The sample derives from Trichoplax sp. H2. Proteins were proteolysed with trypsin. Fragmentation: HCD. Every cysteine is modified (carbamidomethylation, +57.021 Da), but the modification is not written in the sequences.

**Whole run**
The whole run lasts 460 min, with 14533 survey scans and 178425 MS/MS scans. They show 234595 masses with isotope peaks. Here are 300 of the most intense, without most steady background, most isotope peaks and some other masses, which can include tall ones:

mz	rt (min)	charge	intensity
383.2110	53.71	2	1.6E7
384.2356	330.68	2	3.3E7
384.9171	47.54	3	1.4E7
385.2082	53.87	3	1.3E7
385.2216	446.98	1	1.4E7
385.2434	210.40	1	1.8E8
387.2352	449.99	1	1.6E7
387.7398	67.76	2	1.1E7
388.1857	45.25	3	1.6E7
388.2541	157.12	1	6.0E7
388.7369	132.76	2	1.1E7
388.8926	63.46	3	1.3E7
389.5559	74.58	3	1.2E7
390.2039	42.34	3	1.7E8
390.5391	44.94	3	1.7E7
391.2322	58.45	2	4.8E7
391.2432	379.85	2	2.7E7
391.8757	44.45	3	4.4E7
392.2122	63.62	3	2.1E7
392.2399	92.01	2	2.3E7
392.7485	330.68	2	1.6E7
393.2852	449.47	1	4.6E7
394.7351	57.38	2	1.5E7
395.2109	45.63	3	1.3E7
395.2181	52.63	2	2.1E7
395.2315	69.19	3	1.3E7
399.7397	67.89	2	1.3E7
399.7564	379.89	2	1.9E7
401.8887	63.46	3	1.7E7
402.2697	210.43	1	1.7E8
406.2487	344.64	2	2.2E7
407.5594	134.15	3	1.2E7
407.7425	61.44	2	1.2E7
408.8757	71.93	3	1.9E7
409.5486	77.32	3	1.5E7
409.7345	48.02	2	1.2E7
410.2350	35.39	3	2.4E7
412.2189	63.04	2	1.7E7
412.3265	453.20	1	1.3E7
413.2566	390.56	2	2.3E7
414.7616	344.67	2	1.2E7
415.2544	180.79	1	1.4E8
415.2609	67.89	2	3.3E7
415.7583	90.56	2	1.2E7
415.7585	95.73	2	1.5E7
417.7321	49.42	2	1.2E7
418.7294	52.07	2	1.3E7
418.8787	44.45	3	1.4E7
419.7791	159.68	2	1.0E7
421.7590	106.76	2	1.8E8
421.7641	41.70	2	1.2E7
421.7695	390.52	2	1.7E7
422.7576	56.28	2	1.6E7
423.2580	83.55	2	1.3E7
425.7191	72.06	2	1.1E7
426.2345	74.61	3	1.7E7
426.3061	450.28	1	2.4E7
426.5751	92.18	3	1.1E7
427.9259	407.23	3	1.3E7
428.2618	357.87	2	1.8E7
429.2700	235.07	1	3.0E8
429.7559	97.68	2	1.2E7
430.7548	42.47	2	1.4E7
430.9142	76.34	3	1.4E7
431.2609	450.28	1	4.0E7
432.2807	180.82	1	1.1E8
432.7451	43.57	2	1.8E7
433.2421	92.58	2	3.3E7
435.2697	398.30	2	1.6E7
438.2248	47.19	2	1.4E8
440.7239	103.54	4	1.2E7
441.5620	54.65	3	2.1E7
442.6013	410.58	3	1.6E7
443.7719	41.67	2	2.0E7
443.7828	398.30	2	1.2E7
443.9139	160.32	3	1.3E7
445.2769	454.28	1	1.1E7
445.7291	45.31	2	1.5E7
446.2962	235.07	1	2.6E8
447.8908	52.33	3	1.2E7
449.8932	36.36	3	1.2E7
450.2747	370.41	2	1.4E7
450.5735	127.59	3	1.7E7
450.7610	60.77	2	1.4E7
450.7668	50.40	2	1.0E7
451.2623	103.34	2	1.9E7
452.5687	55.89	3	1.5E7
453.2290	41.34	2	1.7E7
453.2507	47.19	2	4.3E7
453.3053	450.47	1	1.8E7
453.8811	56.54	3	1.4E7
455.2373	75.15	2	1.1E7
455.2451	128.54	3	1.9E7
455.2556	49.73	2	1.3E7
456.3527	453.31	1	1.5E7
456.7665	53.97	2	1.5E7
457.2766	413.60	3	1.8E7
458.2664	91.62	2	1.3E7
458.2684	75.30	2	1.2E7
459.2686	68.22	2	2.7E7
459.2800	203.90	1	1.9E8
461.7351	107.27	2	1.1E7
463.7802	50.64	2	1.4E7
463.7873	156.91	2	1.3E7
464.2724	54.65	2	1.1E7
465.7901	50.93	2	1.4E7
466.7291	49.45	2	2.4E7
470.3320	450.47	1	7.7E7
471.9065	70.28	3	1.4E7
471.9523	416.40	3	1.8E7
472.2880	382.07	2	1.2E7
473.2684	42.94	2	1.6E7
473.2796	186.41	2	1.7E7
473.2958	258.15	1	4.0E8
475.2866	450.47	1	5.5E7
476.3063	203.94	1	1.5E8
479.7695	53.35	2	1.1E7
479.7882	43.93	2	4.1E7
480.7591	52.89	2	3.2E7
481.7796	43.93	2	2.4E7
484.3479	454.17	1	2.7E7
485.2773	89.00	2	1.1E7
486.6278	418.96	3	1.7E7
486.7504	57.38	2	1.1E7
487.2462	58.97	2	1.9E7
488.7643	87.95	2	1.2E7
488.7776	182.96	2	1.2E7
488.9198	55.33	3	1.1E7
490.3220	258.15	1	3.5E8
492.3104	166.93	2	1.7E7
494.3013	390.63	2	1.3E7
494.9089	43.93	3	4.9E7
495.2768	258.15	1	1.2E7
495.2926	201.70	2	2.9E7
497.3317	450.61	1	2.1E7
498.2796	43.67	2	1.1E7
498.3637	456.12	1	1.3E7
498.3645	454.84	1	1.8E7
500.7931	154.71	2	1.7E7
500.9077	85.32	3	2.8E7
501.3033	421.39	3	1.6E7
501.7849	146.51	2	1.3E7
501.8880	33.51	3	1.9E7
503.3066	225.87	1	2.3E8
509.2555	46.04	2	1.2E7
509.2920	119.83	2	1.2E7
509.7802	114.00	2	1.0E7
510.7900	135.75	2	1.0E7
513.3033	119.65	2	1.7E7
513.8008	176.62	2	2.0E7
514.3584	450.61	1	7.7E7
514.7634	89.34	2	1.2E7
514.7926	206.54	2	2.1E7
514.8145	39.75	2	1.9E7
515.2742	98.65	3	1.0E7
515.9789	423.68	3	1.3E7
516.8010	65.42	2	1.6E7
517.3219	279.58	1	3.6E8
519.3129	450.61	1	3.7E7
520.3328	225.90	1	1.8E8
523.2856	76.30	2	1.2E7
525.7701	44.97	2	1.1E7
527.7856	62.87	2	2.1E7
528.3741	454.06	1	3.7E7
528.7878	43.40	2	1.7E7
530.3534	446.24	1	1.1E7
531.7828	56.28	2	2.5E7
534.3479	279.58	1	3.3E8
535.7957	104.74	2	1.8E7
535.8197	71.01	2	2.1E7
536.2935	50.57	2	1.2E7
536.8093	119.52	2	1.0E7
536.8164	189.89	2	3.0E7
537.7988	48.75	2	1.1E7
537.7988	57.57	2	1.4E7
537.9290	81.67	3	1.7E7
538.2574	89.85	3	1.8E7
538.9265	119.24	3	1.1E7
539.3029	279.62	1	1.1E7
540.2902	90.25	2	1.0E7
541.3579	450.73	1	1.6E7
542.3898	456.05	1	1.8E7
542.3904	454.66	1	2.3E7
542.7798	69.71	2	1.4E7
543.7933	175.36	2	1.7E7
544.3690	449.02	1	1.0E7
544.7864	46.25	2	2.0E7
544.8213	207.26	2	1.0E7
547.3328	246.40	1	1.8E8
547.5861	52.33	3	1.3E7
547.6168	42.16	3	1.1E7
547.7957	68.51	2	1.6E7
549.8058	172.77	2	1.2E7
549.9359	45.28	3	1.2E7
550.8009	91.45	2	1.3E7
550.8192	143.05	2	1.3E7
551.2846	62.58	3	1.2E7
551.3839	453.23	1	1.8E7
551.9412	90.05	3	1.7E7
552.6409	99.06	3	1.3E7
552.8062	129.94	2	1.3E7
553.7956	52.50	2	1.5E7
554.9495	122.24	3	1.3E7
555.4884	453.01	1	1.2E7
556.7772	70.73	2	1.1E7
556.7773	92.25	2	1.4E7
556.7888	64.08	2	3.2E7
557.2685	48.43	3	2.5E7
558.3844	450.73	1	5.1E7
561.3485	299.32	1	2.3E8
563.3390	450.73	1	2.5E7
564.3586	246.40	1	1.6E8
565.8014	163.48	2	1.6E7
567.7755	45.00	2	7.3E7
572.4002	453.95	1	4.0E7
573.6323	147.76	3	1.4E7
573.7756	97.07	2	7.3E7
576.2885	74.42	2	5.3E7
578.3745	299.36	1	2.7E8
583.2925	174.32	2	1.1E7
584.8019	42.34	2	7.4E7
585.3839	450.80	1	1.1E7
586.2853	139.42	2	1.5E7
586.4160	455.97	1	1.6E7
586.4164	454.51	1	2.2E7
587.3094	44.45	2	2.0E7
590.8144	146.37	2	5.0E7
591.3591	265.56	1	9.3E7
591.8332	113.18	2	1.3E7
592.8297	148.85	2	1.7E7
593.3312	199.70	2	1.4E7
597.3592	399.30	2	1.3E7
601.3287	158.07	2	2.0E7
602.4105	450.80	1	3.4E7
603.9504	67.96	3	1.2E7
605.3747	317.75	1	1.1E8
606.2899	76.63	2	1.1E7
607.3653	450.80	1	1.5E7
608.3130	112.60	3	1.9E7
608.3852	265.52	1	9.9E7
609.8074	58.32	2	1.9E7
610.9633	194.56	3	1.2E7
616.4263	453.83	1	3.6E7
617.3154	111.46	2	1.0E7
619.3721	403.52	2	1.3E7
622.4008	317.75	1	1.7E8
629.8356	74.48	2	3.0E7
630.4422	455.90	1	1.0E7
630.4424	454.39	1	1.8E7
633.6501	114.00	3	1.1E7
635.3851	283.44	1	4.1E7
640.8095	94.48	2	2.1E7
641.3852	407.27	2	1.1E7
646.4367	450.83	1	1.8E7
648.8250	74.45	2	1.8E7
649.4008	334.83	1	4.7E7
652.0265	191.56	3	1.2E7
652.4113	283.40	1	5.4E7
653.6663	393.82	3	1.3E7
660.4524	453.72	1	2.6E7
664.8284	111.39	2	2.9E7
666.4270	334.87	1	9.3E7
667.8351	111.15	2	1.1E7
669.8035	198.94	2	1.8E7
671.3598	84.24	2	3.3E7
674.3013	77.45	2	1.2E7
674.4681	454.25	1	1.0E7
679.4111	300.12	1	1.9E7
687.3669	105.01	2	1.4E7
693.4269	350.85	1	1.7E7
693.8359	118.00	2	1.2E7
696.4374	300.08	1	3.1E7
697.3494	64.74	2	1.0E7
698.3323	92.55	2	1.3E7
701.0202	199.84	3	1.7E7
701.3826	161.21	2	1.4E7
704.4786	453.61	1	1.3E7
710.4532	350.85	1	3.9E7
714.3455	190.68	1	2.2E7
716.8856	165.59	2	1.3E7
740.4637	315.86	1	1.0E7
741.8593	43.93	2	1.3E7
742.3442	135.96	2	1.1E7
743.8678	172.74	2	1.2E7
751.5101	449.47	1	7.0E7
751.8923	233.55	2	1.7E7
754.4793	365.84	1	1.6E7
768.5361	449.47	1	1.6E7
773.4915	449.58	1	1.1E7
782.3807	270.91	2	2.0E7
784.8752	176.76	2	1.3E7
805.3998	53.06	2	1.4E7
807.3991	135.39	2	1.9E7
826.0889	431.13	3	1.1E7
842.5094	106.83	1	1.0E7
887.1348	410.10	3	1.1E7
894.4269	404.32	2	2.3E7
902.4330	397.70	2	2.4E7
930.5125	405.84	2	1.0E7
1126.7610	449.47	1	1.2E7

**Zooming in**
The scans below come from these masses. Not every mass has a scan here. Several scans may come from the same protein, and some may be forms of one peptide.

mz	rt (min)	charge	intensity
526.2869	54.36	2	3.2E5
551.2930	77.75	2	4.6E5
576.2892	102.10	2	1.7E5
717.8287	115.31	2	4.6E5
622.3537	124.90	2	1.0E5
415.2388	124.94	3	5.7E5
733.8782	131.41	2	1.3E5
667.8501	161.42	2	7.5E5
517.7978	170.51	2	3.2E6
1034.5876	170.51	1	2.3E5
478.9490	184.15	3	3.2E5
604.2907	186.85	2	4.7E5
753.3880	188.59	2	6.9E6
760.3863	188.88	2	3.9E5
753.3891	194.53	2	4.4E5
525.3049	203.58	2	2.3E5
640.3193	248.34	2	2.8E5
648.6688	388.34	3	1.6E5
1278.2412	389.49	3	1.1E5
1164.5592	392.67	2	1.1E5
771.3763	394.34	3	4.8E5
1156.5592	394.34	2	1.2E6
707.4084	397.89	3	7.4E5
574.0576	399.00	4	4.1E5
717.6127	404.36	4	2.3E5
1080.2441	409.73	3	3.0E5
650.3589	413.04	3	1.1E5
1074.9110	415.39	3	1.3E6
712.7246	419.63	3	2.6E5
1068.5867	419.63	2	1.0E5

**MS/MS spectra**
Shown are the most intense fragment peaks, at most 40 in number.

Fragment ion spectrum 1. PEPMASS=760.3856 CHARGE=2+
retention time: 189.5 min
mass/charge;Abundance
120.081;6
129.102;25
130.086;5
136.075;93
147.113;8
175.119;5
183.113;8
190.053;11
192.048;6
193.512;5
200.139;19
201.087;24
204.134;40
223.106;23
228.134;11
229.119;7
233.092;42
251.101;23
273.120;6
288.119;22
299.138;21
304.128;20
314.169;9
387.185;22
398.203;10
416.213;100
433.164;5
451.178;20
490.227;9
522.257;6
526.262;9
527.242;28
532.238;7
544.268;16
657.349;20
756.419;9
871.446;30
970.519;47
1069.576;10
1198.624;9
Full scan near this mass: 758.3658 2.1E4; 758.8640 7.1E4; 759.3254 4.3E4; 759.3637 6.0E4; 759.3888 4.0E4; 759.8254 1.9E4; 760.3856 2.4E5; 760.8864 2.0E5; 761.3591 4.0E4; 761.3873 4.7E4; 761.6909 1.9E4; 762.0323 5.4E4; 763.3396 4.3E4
Fragment ions: {"y_1": 147.113, "y_2": 204.134, "y_4": 416.213, "y_5": 544.268, "y_6": 657.349, "y_7": 756.419, "y_8": 871.446, "y_9": 970.519, "y_10": 1069.576, "y_11": 1198.624, "b_2": 251.101, "b_4": 451.178, "y_1-H2O": 129.102, "y_1-NH3": 130.086, "y_4-H2O": 398.203, "y_5-H2O": 526.262, "y_5-NH3": 527.242, "b_2-H2O": 233.092, "b_3-H2O": 304.128, "b_4-H2O": 433.164, "b_5-H2O": 532.238, "a_2": 223.106, "int AE": 201.087, "int EV": 229.119, "int SAE": 288.119, "int VVD": 314.169, "int SAEV": 387.185, "immonium Y": 136.075}
Best hit: YSAEVVDVIQPDGK 0.99

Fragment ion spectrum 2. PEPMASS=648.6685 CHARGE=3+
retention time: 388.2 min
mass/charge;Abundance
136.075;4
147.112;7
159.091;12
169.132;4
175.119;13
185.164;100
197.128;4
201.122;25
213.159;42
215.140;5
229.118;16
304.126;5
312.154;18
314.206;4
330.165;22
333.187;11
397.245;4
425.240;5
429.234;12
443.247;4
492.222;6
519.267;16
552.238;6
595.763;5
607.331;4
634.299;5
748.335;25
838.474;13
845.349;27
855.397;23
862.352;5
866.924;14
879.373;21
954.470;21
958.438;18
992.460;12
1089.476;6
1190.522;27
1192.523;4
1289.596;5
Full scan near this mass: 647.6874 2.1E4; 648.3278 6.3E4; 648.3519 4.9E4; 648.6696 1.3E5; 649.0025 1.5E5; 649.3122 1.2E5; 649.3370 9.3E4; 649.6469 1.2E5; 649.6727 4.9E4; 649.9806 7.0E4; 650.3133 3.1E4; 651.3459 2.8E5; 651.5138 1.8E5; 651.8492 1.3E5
Fragment ions: {"y_1": 147.112, "y_4": 492.222, "y_7": 845.349, "y_8": 958.438, "y_9": 1089.476, "y_10": 1190.522, "y_10^2": 595.763, "y_11": 1289.596, "b_2": 213.159, "a_2": 185.164, "int TL-H2O": 197.128, "int VT": 201.122, "int TL": 215.140, "int LD": 229.118, "int LDT-H2O": 312.154, "int TLV": 314.206, "int LDT": 330.165, "int VLDT": 429.234, "int LDTL": 443.247}
Best hit: IVLDTLVTMISEHCGQK 0.99

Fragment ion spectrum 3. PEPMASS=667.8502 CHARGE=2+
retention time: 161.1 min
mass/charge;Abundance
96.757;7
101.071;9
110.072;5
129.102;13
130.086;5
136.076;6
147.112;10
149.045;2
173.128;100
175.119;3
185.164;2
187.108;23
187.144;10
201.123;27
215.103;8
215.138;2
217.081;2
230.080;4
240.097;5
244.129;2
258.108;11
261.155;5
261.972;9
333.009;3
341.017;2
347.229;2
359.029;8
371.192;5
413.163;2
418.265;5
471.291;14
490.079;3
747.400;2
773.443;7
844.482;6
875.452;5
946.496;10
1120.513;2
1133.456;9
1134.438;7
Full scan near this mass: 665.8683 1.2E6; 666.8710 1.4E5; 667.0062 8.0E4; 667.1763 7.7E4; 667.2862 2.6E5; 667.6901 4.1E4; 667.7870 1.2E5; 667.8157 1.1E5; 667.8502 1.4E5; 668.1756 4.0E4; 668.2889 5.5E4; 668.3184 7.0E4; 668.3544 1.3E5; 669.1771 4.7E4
Fragment ions: {"y_1": 147.112, "y_2": 261.155, "y_4": 471.291, "y_6": 747.400, "y_7": 875.452, "y_8": 946.496, "y_1-H2O": 129.102, "y_1-NH3": 130.086, "y_2-NH3": 244.129, "b_3-H2O": 258.108, "b_4-H2O": 371.192, "immonium Q": 101.071}
Best hit: SSTIAQEFPINK 0.99

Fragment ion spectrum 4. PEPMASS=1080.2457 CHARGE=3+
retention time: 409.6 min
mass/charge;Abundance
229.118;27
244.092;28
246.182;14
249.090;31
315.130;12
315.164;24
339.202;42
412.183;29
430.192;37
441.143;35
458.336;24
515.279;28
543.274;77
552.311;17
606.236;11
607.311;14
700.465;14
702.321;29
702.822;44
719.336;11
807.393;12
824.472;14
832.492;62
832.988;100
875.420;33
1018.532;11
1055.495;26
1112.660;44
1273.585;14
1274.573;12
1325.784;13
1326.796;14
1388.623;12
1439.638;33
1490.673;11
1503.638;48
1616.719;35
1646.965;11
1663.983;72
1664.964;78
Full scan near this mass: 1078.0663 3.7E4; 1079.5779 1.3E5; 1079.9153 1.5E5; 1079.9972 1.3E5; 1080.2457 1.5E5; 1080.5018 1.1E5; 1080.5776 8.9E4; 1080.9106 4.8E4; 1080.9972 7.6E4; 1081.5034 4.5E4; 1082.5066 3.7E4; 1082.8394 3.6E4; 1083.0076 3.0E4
Fragment ions: {"y_2": 246.182, "y_4": 458.336, "y_6": 700.465, "y_10": 1112.660, "y_12": 1325.784, "y_15": 1663.983, "y_15^2": 832.492, "b_2": 249.090, "b_5": 606.236, "b_6": 719.336, "b_8": 875.420, "b_12": 1274.573, "y_15-NH3": 1646.965, "int NEA": 315.130, "int PLQ": 339.202, "y_15^2+i": 832.988, "y_12+i": 1326.796}
Best hit: TM(ox)LEDLGVGEVNEAVPLQNVNNAILELVVK via the M+2 peak 0.90

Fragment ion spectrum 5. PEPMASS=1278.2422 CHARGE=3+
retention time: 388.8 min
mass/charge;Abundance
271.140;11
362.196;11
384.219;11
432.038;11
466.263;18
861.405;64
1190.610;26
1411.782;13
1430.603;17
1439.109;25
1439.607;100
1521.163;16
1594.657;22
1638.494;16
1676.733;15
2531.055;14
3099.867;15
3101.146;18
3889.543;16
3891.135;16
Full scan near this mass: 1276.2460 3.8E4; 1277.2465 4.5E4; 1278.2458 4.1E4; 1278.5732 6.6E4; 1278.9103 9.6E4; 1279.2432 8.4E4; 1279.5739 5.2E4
Fragment ions: -
Best hit: unassigned

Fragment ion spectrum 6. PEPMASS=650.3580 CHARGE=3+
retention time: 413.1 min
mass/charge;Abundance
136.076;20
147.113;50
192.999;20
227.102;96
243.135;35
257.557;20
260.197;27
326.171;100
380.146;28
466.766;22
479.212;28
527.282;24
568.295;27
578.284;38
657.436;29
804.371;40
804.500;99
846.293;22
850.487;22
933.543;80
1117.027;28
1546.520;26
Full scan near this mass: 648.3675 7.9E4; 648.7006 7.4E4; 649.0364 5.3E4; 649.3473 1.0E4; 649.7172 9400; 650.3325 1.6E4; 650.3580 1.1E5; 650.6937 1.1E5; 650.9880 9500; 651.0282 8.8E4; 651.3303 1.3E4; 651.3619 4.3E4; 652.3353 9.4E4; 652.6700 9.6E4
Fragment ions: {"y_1": 147.113, "y_2": 260.197, "y_6": 657.436, "y_7": 804.500, "y_8": 933.543, "b_4": 479.212, "b_5": 578.284, "b_7": 804.371, "int PE": 227.102, "int IE": 243.135, "int VPE": 326.171, "int SEY": 380.146, "int PEVIE": 568.295, "immonium Y": 136.076}
Best hit: VSEYVPEVIEFVQGIIK 0.99

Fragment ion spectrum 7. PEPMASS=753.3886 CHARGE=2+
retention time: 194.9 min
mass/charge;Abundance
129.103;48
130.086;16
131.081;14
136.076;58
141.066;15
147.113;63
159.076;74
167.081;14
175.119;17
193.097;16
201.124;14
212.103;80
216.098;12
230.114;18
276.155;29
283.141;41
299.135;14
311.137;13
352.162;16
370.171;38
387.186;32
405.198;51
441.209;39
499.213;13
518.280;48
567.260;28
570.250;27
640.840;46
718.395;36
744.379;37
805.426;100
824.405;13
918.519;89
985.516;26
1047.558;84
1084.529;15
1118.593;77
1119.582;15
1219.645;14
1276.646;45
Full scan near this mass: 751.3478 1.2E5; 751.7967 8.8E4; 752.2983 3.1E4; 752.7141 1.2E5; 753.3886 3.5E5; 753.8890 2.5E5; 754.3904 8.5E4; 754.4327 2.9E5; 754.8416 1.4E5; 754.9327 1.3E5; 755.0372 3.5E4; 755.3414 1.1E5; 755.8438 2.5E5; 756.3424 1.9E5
Fragment ions: {"y_1": 147.113, "y_2": 276.155, "y_3": 405.198, "y_4": 518.280, "y_9": 1119.582, "b_3": 387.186, "y_1-H2O": 129.103, "y_1-NH3": 130.086, "precursor-H2O^2": 744.379}
Best hit: EKENRLM(ox)AIEEK 0.55

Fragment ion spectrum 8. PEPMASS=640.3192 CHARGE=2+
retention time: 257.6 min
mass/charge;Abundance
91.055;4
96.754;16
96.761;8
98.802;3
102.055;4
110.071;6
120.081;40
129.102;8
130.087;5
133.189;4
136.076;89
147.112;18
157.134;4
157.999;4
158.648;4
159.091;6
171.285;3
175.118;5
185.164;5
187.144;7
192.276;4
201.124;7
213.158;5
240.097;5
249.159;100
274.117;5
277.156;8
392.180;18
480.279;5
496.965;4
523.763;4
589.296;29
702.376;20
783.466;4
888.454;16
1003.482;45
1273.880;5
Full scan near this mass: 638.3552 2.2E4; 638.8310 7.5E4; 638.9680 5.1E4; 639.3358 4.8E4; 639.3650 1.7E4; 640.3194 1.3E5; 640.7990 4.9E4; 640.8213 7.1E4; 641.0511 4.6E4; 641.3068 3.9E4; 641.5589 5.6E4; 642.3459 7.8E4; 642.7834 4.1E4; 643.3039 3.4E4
Fragment ions: {"y_5": 589.296, "y_6": 702.376, "y_7": 888.454, "y_8": 1003.482, "b_2": 277.156, "b_3": 392.180, "a_2": 249.159, "immonium E": 102.055, "immonium Y": 136.076, "immonium W": 159.091}
Best hit: YIDWIGREDL 0.90

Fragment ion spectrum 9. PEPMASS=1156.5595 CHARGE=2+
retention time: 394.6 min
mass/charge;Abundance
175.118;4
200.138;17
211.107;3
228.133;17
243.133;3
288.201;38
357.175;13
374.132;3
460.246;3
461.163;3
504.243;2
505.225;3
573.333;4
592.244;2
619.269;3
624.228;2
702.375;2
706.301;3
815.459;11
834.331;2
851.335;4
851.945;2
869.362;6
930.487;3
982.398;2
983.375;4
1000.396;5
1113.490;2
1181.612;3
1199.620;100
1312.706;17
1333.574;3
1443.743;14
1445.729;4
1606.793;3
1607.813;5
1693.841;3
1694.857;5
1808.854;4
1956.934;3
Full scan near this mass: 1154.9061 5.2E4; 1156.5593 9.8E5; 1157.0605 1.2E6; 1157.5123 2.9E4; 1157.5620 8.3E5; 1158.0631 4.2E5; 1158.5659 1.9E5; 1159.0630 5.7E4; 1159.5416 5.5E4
Fragment ions: {"y_1": 175.118, "y_2": 288.201, "y_4": 460.246, "y_5": 573.333, "y_6": 702.375, "y_7": 815.459, "y_8": 930.487, "y_11": 1199.620, "y_12": 1312.706, "y_13": 1443.743, "y_14": 1606.793, "y_15": 1693.841, "y_16": 1808.854, "b_2": 228.133, "b_3": 357.175, "b_4": 504.243, "b_5": 619.269, "b_6": 706.301, "b_7": 869.362, "b_8": 1000.396, "b_9": 1113.490, "y_11-H2O": 1181.612, "b_2-NH3": 211.107, "b_8-H2O": 982.398, "b_8-NH3": 983.375, "a_2": 200.138, "int IE": 243.133, "int IEFD": 505.225, "y_15+i": 1694.857}
Best hit: NIEFDSYMIPTADLELGDLR 0.99

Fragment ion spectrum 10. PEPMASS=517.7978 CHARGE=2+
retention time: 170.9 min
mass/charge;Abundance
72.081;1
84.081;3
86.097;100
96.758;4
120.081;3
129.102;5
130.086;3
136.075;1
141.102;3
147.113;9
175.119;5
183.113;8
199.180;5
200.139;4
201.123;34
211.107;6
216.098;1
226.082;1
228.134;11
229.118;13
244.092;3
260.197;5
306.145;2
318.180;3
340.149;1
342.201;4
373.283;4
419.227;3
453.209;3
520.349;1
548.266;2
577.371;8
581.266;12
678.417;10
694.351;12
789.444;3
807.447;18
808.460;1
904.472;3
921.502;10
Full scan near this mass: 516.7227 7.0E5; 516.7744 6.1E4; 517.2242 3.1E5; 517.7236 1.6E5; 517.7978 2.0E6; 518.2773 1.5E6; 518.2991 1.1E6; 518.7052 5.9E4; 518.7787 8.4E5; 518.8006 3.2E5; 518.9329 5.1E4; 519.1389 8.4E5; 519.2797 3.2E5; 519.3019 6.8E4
Fragment ions: {"y_1": 147.113, "y_2": 260.197, "y_3": 373.283, "y_4": 520.349, "y_5": 577.371, "y_6": 678.417, "y_8": 921.502, "b_2": 228.134, "y_1-H2O": 129.102, "y_1-NH3": 130.086, "y_7-H2O": 789.444, "y_8-NH3": 904.472, "b_2-NH3": 211.107, "b_3-NH3": 340.149, "a_2": 200.139, "int NE-CO": 216.098, "int NE-H2O": 226.082, "int NE": 244.092, "int TGF": 306.145, "int GFL": 318.180, "int TGFL": 419.227, "immonium K-NH3": 84.081, "immonium L/I": 86.097, "immonium F": 120.081}
Best hit: INETGFLIK 0.99
Probable co-eluting peptide: DILIQYDR, charge 2, m/z 518.28; its peaks: y_1 175.119, b_2 229.118, b_3 342.201, y_3 453.209, y_4 581.266, y_5 694.351

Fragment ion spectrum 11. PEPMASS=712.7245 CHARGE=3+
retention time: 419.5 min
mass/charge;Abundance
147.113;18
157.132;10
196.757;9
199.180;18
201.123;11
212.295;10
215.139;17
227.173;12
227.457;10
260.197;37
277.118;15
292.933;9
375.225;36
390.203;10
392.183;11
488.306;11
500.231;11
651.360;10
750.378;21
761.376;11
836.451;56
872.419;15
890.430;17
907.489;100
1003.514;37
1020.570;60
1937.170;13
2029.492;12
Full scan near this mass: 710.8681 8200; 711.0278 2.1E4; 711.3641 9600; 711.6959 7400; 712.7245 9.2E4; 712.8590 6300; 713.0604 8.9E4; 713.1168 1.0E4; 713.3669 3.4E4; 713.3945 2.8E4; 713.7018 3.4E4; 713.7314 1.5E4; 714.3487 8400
Fragment ions: {"y_1": 147.113, "y_2": 260.197, "y_3": 375.225, "y_4": 488.306, "y_5": 651.360, "y_7": 836.451, "y_8": 907.489, "y_9": 1020.570, "b_7": 761.376, "b_8": 890.430, "b_9": 1003.514, "b_8-H2O": 872.419, "int II-CO": 199.180, "int TL": 215.139, "int II": 227.173, "int FE": 277.118, "int LFE": 390.203, "int YLD": 392.183}
Best hit: VDQGTLFEIILAANYLDIK 0.99

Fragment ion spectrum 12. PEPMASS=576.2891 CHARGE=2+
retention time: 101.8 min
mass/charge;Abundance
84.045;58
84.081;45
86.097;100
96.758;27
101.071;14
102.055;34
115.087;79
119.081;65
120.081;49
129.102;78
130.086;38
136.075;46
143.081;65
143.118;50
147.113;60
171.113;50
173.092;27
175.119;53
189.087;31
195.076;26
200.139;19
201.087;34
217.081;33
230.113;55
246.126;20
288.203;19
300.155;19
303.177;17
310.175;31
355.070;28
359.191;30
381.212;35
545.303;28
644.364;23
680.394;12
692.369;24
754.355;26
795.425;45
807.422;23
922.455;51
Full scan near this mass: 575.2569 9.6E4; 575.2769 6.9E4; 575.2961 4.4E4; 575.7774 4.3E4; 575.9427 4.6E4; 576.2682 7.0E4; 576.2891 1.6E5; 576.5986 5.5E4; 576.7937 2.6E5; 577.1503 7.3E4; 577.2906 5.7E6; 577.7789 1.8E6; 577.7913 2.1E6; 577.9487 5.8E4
Fragment ions: {"y_1": 175.119, "y_2": 288.203, "y_4": 545.303, "y_5": 644.364, "y_6": 807.422, "y_7": 922.455, "b_2": 230.113, "immonium E-H2O": 84.045, "immonium L/I": 86.097, "immonium Q": 101.071, "immonium E": 102.055, "immonium Y": 136.075}
Best hit: TQDYVQEIR 0.99

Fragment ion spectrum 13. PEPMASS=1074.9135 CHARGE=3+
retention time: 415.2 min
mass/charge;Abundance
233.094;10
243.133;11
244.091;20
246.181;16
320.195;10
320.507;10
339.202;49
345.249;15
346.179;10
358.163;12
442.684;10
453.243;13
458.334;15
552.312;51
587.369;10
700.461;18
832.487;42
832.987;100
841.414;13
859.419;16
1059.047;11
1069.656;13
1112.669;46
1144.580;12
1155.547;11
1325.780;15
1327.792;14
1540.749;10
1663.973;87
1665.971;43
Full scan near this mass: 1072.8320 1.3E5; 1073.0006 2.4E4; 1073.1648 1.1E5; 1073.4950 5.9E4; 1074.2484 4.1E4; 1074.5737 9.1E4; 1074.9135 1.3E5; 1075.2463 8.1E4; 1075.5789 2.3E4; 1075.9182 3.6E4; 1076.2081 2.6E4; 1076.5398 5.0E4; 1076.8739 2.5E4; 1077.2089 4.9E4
Fragment ions: {"y_2": 246.181, "y_3": 345.249, "y_4": 458.334, "y_5": 587.369, "y_6": 700.461, "y_10": 1112.669, "y_12": 1325.780, "y_15": 1663.973, "y_15^2": 832.487, "b_2": 233.094, "b_3": 346.179, "b_8": 859.419, "b_8-H2O": 841.414, "int LE": 243.133, "int NE": 244.091, "int PLQ": 339.202, "int LED": 358.163, "int PLQN": 453.243, "int PLQNV": 552.312, "y_15^2+i": 832.987}
Best hit: TMLEDLGVGEVNEAVPLQNVNNAILELVVK via the M+2 peak 0.90

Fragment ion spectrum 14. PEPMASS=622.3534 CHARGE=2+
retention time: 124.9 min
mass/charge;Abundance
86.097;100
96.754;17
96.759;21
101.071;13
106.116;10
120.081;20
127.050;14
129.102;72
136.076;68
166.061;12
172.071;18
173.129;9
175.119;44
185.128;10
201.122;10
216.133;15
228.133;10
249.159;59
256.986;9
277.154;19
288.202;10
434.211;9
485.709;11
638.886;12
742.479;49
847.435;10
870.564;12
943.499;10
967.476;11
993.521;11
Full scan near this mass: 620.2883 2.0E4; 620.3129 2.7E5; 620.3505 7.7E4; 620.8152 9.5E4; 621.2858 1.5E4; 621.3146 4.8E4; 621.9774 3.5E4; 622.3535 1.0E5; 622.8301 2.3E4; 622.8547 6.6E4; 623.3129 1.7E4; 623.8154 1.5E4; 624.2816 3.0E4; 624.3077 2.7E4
Fragment ions: {"y_1": 175.119, "y_2": 288.202, "y_6": 742.479, "y_7": 870.564, "b_2": 172.071, "immonium L/I": 86.097}
Best hit: GNDSKDIIILR 0.99

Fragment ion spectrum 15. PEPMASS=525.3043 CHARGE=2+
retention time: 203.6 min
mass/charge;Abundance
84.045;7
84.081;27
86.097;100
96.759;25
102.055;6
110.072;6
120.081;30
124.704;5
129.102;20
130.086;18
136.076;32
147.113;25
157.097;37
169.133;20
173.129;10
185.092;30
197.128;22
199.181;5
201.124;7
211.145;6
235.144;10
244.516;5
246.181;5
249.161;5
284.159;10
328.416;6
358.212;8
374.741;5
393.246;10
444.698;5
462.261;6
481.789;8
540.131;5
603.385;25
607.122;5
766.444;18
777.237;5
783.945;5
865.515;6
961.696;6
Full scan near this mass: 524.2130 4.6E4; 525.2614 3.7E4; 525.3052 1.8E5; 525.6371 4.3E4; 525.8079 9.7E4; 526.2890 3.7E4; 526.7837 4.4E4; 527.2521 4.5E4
Fragment ions: {"y_1": 147.113, "y_2": 246.181, "y_3": 393.246, "y_5": 603.385, "y_6": 766.444, "y_7": 865.515, "y_8^2": 481.789, "b_2": 185.092, "b_3": 284.159, "y_1-H2O": 129.102, "y_1-NH3": 130.086, "a_2": 157.097, "int PV-CO": 169.133, "int PV": 197.128, "int PL": 211.145, "int PLF": 358.212, "immonium K-NH3": 84.081, "immonium L/I": 86.097, "immonium F": 120.081, "immonium Y": 136.076}
Best hit: SPVYPLFVK 0.99

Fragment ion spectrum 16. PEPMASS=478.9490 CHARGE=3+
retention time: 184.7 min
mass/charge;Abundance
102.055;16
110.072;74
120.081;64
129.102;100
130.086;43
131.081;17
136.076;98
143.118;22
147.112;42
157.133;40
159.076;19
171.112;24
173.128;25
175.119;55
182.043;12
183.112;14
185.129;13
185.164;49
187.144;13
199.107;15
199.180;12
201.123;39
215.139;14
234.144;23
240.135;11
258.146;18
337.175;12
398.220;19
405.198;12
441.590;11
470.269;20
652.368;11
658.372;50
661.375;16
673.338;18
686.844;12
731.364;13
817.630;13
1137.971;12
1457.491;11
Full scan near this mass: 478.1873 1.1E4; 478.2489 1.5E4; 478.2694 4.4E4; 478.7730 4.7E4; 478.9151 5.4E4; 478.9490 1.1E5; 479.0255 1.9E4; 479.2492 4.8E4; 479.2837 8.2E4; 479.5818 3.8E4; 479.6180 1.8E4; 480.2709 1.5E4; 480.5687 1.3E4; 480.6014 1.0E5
Fragment ions: {"y_1": 147.112, "y_2": 234.144, "y_6": 658.372, "y_7^2": 398.220, "y_13^2": 661.375, "b_2": 171.112, "b_3": 258.146, "y_1-H2O": 129.102, "y_1-NH3": 130.086, "y_4-NH3^2": 215.139, "y_13-H2O^2": 652.368, "b_3-H2O": 240.135, "a_2": 143.118, "immonium H": 110.072}
Best hit: IGSLGVLHPDVISK 0.99

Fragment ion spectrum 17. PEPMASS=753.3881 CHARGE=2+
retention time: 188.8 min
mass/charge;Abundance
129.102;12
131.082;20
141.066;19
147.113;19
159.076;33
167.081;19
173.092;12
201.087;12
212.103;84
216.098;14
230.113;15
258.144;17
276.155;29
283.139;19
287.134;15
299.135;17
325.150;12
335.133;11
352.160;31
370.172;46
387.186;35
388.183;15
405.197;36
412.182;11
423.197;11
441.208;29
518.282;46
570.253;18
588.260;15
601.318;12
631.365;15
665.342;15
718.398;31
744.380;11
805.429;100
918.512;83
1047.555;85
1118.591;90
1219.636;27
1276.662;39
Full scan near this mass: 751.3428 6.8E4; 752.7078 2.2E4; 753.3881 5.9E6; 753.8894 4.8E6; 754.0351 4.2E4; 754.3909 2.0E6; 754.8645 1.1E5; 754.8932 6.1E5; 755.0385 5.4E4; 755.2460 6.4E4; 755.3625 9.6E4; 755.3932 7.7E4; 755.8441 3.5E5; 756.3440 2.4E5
Fragment ions: {"y_1": 147.113, "y_2": 276.155, "y_3": 405.197, "y_4": 518.282, "b_2": 258.144, "b_3": 387.186, "y_1-H2O": 129.102, "precursor-H2O^2": 744.380}
Best hit: EKENRLM(ox)AIEEK 0.55

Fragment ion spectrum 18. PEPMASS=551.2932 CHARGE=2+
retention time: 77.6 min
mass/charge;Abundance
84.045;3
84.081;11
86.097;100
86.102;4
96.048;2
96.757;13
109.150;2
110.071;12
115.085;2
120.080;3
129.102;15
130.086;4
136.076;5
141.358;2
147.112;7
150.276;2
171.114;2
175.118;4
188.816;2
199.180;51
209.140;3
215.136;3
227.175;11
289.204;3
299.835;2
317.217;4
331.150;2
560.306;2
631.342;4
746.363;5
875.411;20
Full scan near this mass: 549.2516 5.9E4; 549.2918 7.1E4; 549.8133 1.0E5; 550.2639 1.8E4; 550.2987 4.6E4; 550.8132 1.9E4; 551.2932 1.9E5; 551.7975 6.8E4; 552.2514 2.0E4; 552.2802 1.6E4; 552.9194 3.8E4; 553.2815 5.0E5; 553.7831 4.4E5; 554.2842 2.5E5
Fragment ions: {"y_1": 147.112, "y_3": 317.217, "y_5": 560.306, "y_6": 631.342, "y_7": 746.363, "y_8": 875.411, "b_2": 227.175, "y_1-H2O": 129.102, "y_1-NH3": 130.086, "a_2": 199.180, "int AV": 171.114, "immonium E-H2O": 84.045, "immonium K-NH3": 84.081, "immonium L/I": 86.097}
Best hit: IIEDANEAVK 0.99

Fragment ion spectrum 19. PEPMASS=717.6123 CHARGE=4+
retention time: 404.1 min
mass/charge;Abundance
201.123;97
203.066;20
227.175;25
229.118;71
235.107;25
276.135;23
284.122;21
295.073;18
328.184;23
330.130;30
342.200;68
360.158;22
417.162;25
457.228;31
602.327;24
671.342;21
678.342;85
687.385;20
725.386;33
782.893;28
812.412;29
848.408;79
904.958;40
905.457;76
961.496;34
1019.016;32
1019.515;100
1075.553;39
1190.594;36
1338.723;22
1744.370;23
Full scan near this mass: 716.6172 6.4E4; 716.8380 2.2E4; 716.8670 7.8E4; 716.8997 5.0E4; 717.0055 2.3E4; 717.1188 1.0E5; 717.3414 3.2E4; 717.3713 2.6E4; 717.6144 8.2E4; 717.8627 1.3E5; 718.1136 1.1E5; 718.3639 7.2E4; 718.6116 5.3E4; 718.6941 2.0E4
Fragment ions: {"y_6": 678.342, "y_13^2": 725.386, "y_14^2": 782.893, "y_15^2": 848.408, "y_16^2": 904.958, "y_17^2": 961.496, "y_18^2": 1019.016, "y_19^2": 1075.553, "int VDL": 328.184, "int DVD": 330.130, "int DLL": 342.200, "int LMD": 360.158, "int SDVD": 417.162, "int DLLD": 457.228, "y_16^2+i": 905.457}
Best hit: STSDVDLLDILMDIKDETGKPAFTDK 0.90

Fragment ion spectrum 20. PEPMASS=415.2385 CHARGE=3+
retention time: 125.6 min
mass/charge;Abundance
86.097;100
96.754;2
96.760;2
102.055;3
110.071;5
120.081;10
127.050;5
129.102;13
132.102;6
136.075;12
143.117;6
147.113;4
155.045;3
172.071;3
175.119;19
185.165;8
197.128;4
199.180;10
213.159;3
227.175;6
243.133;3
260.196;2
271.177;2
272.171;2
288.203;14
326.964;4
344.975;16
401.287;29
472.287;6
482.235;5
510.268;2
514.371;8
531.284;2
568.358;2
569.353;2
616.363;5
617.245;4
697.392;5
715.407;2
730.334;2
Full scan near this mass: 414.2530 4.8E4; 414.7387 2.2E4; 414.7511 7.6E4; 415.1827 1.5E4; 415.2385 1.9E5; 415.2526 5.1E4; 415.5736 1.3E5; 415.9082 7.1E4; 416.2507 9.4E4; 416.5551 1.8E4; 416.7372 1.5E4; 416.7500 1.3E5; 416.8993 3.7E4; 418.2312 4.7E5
The same neutral mass as scan 14, in a different charge state. Recurring here: scan 14's b_2, y_1 and y_2.
Fragment ions: {"y_1": 175.119, "y_2": 288.203, "y_3": 401.287, "y_4": 514.371, "b_2": 172.071, "b_7": 730.334, "y_2-NH3": 271.177, "b_2-NH3": 155.045, "int II-CO": 199.180, "int II": 227.175, "immonium L/I": 86.097}
Best hit: GNDSKDIIILR 0.99

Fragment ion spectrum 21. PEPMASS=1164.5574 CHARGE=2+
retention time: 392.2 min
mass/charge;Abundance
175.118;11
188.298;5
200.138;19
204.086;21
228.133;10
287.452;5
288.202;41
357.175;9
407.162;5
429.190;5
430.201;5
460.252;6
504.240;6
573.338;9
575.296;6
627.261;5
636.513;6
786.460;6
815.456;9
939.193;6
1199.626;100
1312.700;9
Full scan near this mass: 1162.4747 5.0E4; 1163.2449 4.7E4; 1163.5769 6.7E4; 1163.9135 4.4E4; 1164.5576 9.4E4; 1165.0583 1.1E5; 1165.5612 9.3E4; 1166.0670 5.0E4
Relative to scan 9, the neutral mass is about 16.00 Da heavier. The peaks in common include that scan's b_4, y_1, y_2, y_4, y_5, y_7, y_11 and y_12.
Fragment ions: {"y_1": 175.118, "y_2": 288.202, "y_4": 460.252, "y_5": 573.338, "y_7": 815.456, "y_11": 1199.626, "y_12": 1312.700, "b_2": 228.133, "b_3": 357.175, "b_4": 504.240, "a_2": 200.138}
Best hit: NIEFDSYM(ox)IPTADLELGDLR 0.99

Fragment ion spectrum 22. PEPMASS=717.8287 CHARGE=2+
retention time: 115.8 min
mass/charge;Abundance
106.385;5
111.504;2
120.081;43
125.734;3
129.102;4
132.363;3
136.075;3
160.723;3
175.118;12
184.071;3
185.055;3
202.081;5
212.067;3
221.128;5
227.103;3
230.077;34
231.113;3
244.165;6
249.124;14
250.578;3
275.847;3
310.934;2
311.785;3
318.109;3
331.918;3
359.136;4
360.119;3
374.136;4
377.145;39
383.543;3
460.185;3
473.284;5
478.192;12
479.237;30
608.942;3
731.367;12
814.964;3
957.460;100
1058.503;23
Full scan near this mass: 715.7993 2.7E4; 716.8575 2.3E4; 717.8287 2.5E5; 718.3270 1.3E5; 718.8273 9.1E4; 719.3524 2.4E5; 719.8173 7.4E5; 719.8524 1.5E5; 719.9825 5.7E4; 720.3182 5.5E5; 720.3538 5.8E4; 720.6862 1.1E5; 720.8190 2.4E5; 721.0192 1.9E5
Fragment ions: {"y_1": 175.118, "y_4": 473.284, "y_6": 731.367, "y_8": 957.460, "y_8^2": 479.237, "y_9": 1058.503, "b_2": 230.077, "b_3": 377.145, "b_4": 478.192, "b_2-H2O": 212.067, "b_3-H2O": 359.136, "b_3-NH3": 360.119, "b_4-H2O": 460.185, "a_2": 202.081, "int FT-CO": 221.128, "int PE": 227.103, "int FT-H2O": 231.113, "int FT": 249.124, "immonium F": 120.081}
Best hit: NDFTPEEEAQVR 0.99

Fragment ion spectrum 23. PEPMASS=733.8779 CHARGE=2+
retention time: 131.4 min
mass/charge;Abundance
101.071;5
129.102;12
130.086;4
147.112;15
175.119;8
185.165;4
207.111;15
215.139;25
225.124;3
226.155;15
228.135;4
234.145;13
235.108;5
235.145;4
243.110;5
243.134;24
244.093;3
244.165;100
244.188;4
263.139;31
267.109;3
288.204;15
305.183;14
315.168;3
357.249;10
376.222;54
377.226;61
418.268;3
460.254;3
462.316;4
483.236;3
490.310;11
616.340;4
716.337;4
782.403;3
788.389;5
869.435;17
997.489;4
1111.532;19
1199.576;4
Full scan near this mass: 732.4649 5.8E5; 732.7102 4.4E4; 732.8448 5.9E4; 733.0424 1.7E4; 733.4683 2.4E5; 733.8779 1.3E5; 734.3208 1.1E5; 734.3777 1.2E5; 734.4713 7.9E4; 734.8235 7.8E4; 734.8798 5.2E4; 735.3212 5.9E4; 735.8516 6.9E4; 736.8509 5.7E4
Fragment ions: {"y_1": 147.112, "y_2": 234.145, "y_3": 305.183, "y_4": 418.268, "y_7": 782.403, "y_8": 869.435, "y_9": 997.489, "y_10": 1111.532, "b_2": 243.134, "y_1-H2O": 129.102, "y_1-NH3": 130.086, "b_2-H2O": 225.124, "a_2": 215.139, "immonium Q": 101.071}
Best hit: ELINQSNSYIASK 0.99

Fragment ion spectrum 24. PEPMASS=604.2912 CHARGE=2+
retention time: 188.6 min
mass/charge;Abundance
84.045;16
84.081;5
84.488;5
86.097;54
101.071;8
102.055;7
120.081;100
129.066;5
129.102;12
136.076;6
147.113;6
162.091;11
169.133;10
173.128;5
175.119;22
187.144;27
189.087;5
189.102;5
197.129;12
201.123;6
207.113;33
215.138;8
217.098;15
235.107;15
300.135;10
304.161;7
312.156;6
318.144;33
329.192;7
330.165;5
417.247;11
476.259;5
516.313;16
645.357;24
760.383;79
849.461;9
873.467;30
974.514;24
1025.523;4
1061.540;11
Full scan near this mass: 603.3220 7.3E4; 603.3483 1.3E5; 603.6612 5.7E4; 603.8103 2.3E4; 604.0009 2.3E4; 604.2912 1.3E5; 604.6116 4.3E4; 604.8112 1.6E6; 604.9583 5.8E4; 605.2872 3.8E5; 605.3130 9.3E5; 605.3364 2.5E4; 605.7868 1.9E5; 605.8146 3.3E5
Fragment ions: {"y_1": 175.119, "y_3": 329.192, "y_4": 476.259, "y_7": 849.461, "b_2": 129.066, "a_2": 101.071, "immonium L/I": 86.097, "immonium F": 120.081, "immonium Y": 136.076}
Best hit: GADDPLYFPGR 0.99
Probable co-eluting peptide: FSTIDEVIER, charge 2, m/z 604.81; its peaks: b_2 235.107, y_2 304.161, y_3 417.247, y_4 516.313, y_5 645.357, y_6 760.383, y_7 873.467, y_8 974.514, y_9 1061.540

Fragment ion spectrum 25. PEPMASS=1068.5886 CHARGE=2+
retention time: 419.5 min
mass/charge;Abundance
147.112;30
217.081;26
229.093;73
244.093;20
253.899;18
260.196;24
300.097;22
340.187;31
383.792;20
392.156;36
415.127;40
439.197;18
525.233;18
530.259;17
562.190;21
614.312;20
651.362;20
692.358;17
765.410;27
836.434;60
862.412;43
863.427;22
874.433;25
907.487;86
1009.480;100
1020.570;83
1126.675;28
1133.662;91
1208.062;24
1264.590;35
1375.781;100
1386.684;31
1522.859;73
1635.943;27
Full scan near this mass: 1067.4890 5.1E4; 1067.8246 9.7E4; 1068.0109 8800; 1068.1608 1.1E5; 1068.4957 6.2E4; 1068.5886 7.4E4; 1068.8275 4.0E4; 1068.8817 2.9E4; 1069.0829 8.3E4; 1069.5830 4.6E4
Same neutral mass as scan 11, in a different charge state and at about the same time. Recurring here: that scan's y_1, y_2, y_8 and y_9.
Fragment ions: {"y_1": 147.112, "y_2": 260.196, "y_6": 765.410, "y_8": 907.487, "y_9": 1020.570, "y_10": 1133.662, "y_12": 1375.781, "y_13": 1522.859, "y_14": 1635.943, "b_6": 614.312, "int DQ": 244.093}
Best hit: VDQGTLFEIILAANYLDIK 0.90

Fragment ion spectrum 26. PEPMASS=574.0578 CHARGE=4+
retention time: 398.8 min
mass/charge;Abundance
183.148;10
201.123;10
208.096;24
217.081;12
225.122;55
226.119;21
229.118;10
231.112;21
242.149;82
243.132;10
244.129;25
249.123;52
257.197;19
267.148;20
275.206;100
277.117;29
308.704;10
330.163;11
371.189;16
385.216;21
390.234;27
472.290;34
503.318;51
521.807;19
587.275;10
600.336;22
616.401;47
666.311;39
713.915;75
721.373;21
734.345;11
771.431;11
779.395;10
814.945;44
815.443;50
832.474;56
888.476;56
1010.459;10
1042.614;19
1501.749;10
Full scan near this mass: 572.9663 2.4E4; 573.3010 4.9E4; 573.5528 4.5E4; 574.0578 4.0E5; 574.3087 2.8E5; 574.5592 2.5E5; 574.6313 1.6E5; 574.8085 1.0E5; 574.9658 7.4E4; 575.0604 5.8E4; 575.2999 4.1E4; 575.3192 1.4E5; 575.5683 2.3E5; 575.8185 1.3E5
Fragment ions: {"y_2": 275.206, "y_3": 390.234, "y_4": 503.318, "y_5": 616.401, "y_5^2": 308.704, "y_7": 832.474, "y_9": 1042.614, "y_9^2": 521.807, "y_12^2": 713.915, "y_13^2": 771.431, "y_14^2": 814.945, "y_15^2": 888.476, "b_2": 242.149, "b_3": 371.189, "y_2-H2O": 257.197, "y_7-NH3": 815.443, "b_2-NH3": 225.122, "b_6-H2O": 734.345, "b_11-NH3^2": 666.311, "int LS": 201.123, "int SE": 217.081, "int DI": 229.118, "int EL": 243.132, "int DK": 244.129, "int EF-CO": 249.123, "int EF": 277.117, "int LSE": 330.163, "int DIR": 385.216}
Best hit: LQEFFSDIRDPLSELLDKK 0.99

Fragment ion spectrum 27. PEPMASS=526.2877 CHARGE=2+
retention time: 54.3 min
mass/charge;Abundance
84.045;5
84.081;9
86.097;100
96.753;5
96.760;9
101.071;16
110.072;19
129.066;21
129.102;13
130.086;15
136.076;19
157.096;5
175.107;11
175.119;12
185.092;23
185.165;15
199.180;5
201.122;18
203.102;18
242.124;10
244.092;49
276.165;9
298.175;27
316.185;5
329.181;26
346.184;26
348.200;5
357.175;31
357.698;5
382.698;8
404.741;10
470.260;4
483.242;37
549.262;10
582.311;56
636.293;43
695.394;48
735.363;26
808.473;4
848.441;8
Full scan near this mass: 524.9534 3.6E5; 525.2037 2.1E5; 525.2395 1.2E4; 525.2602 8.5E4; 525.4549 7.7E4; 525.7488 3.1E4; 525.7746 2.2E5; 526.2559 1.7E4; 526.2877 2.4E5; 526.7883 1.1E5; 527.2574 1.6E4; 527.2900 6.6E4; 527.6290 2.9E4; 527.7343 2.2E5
Fragment ions: {"y_1": 175.119, "y_3": 346.184, "y_4": 483.242, "y_5": 582.311, "y_6": 695.394, "y_6^2": 348.200, "y_7": 808.473, "y_7^2": 404.741, "b_2": 129.066, "b_3": 244.092, "b_4": 357.175, "b_5": 470.260, "a_2": 101.071, "a_4": 329.181, "immonium L/I": 86.097, "immonium H": 110.072}
Best hit: GADIIVHGNR 0.99
Probable co-eluting peptide: TTLVSGSETR, charge 2, m/z 525.77; its peaks: b_2 203.102, y_2 276.165, b_3 316.185, y_5 549.262, y_6 636.293, y_7 735.363, y_8 848.441

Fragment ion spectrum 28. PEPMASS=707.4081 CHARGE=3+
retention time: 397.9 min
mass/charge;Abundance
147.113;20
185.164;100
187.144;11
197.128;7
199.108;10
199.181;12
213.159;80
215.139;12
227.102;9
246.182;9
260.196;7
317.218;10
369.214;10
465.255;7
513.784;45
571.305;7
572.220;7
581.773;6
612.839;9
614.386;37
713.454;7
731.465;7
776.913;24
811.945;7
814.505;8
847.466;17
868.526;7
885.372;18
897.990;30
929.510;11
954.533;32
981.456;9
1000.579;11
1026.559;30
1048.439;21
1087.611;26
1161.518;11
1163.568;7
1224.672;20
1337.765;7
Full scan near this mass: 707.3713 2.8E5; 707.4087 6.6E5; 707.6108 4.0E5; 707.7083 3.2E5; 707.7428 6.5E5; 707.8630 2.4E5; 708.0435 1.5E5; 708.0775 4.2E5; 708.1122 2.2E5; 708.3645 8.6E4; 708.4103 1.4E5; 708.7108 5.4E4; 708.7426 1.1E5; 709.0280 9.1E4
Fragment ions: {"y_1": 147.113, "y_2": 246.182, "y_3": 317.218, "y_6": 614.386, "y_7": 713.454, "y_8": 814.505, "y_9": 1000.579, "y_10": 1087.611, "y_11": 1224.672, "y_11^2": 612.839, "y_12": 1337.765, "y_15^2": 811.945, "y_16^2": 847.466, "y_17^2": 897.990, "y_18^2": 954.533, "b_2": 213.159, "a_2": 185.164, "int IT-CO": 187.144, "int VP": 197.128, "int IT": 215.139, "int PSLA": 369.214}
Best hit: VLITAADVLHSWTVPSLAVK 0.99

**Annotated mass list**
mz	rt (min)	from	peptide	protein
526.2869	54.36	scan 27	GADIIVHGNR	Phenylalanine--tRNA ligase beta subunit (B3RZG9)
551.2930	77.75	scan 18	IIEDANEAVK	Cysteine--tRNA ligase, cytoplasmic (B3RKT4)
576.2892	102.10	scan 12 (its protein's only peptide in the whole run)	TQDYVQEIR	Enoyl reductase (ER) domain-containing protein (B3S6Q2) (rests on one peptide)
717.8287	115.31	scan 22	NDFTPEEEAQVR	Skp1-related protein (B3RW23)
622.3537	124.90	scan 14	GNDSKDIIILR	Skp1-related protein (B3RW23)
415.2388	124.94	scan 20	GNDSKDIIILR	Skp1-related protein (B3RW23)
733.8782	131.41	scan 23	ELINQSNSYIASK	Cysteine--tRNA ligase, cytoplasmic (B3RKT4)
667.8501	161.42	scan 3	SSTIAQEFPINK	Phenylalanine--tRNA ligase beta subunit (B3RZG9)
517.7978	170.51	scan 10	INETGFLIK	cox2
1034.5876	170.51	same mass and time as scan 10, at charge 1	INETGFLIK	cox2
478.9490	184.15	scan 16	IGSLGVLHPDVISK	Phenylalanine--tRNA ligase beta subunit (B3RZG9)
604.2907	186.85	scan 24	GADDPLYFPGR	Phenylalanine--tRNA ligase beta subunit (B3RZG9)
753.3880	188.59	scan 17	EKENRLM(ox)AIEEK (uncertain)	Cysteine--tRNA ligase, cytoplasmic (B3RKT4), if the peptide is right
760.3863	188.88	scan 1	YSAEVVDVIQPDGK	Phenylalanine--tRNA ligase beta subunit (B3RZG9)
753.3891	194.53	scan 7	EKENRLM(ox)AIEEK (uncertain)	Cysteine--tRNA ligase, cytoplasmic (B3RKT4), if the peptide is right
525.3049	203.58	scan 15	SPVYPLFVK	Lon protease homolog, mitochondrial (B3S7Y4)
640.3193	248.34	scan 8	YIDWIGREDL	cox2
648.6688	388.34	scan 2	IVLDTLVTMISEHCGQK	Phenylalanine--tRNA ligase beta subunit (B3RZG9)
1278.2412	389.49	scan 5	unassigned	-
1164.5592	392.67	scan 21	NIEFDSYM(ox)IPTADLELGDLR	cox2
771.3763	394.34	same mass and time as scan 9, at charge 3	NIEFDSYMIPTADLELGDLR	cox2
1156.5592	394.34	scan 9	NIEFDSYMIPTADLELGDLR	cox2
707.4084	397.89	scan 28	VLITAADVLHSWTVPSLAVK	cox2
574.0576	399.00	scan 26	LQEFFSDIRDPLSELLDKK	Cysteine--tRNA ligase, cytoplasmic (B3RKT4)
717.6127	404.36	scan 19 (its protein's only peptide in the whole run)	STSDVDLLDILMDIKDETGKPAFTDK	Cytochrome P450 (B3RNK1) (rests on one peptide)
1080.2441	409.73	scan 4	TM(ox)LEDLGVGEVNEAVPLQNVNNAILELVVK via the M+2 peak	Skp1-related protein (B3RW23)
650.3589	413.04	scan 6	VSEYVPEVIEFVQGIIK	Cysteine--tRNA ligase, cytoplasmic (B3RKT4)
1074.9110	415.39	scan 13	TMLEDLGVGEVNEAVPLQNVNNAILELVVK via the M+2 peak	Skp1-related protein (B3RW23)
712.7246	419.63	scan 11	VDQGTLFEIILAANYLDIK	Skp1-related protein (B3RW23)
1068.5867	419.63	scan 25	VDQGTLFEIILAANYLDIK	Skp1-related protein (B3RW23)

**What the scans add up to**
- Scans 1, 2, 3, 16, 24 and 27: 6 peptides of Phenylalanine--tRNA ligase beta subunit (TRIADDRAFT_50402, B3RZG9, Trichoplax adhaerens). These scans cover residues 217-247, 327-338 and 480-514 of its 532 residues.
- Scans 4, 11, 13, 14, 20, 22 and 25: 4 peptides of Skp1-related protein (TRIADDRAFT_63284, B3RW23, Trichoplax adhaerens). These scans cover residues 5-15, 37-66, 101-119 and 149-160 of its 169 residues.
- Scans 6, 18, 23 and 26: 4 peptides of Cysteine--tRNA ligase, cytoplasmic (TRIADDRAFT_51757, B3RKT4, Trichoplax adhaerens). These scans cover residues 103-112, 239-257, 267-283 and 536-548 of its 764 residues. Scans 7 and 17 may belong here too.
- Scans 8, 9, 10, 21 and 28: 4 peptides of Cytochrome c oxidase subunit 2 (cox2, Q1AGW4, Trichoplax adhaerens). These scans cover residues 136-155, 173-192, 200-208 and 240-249 of its 249 residues.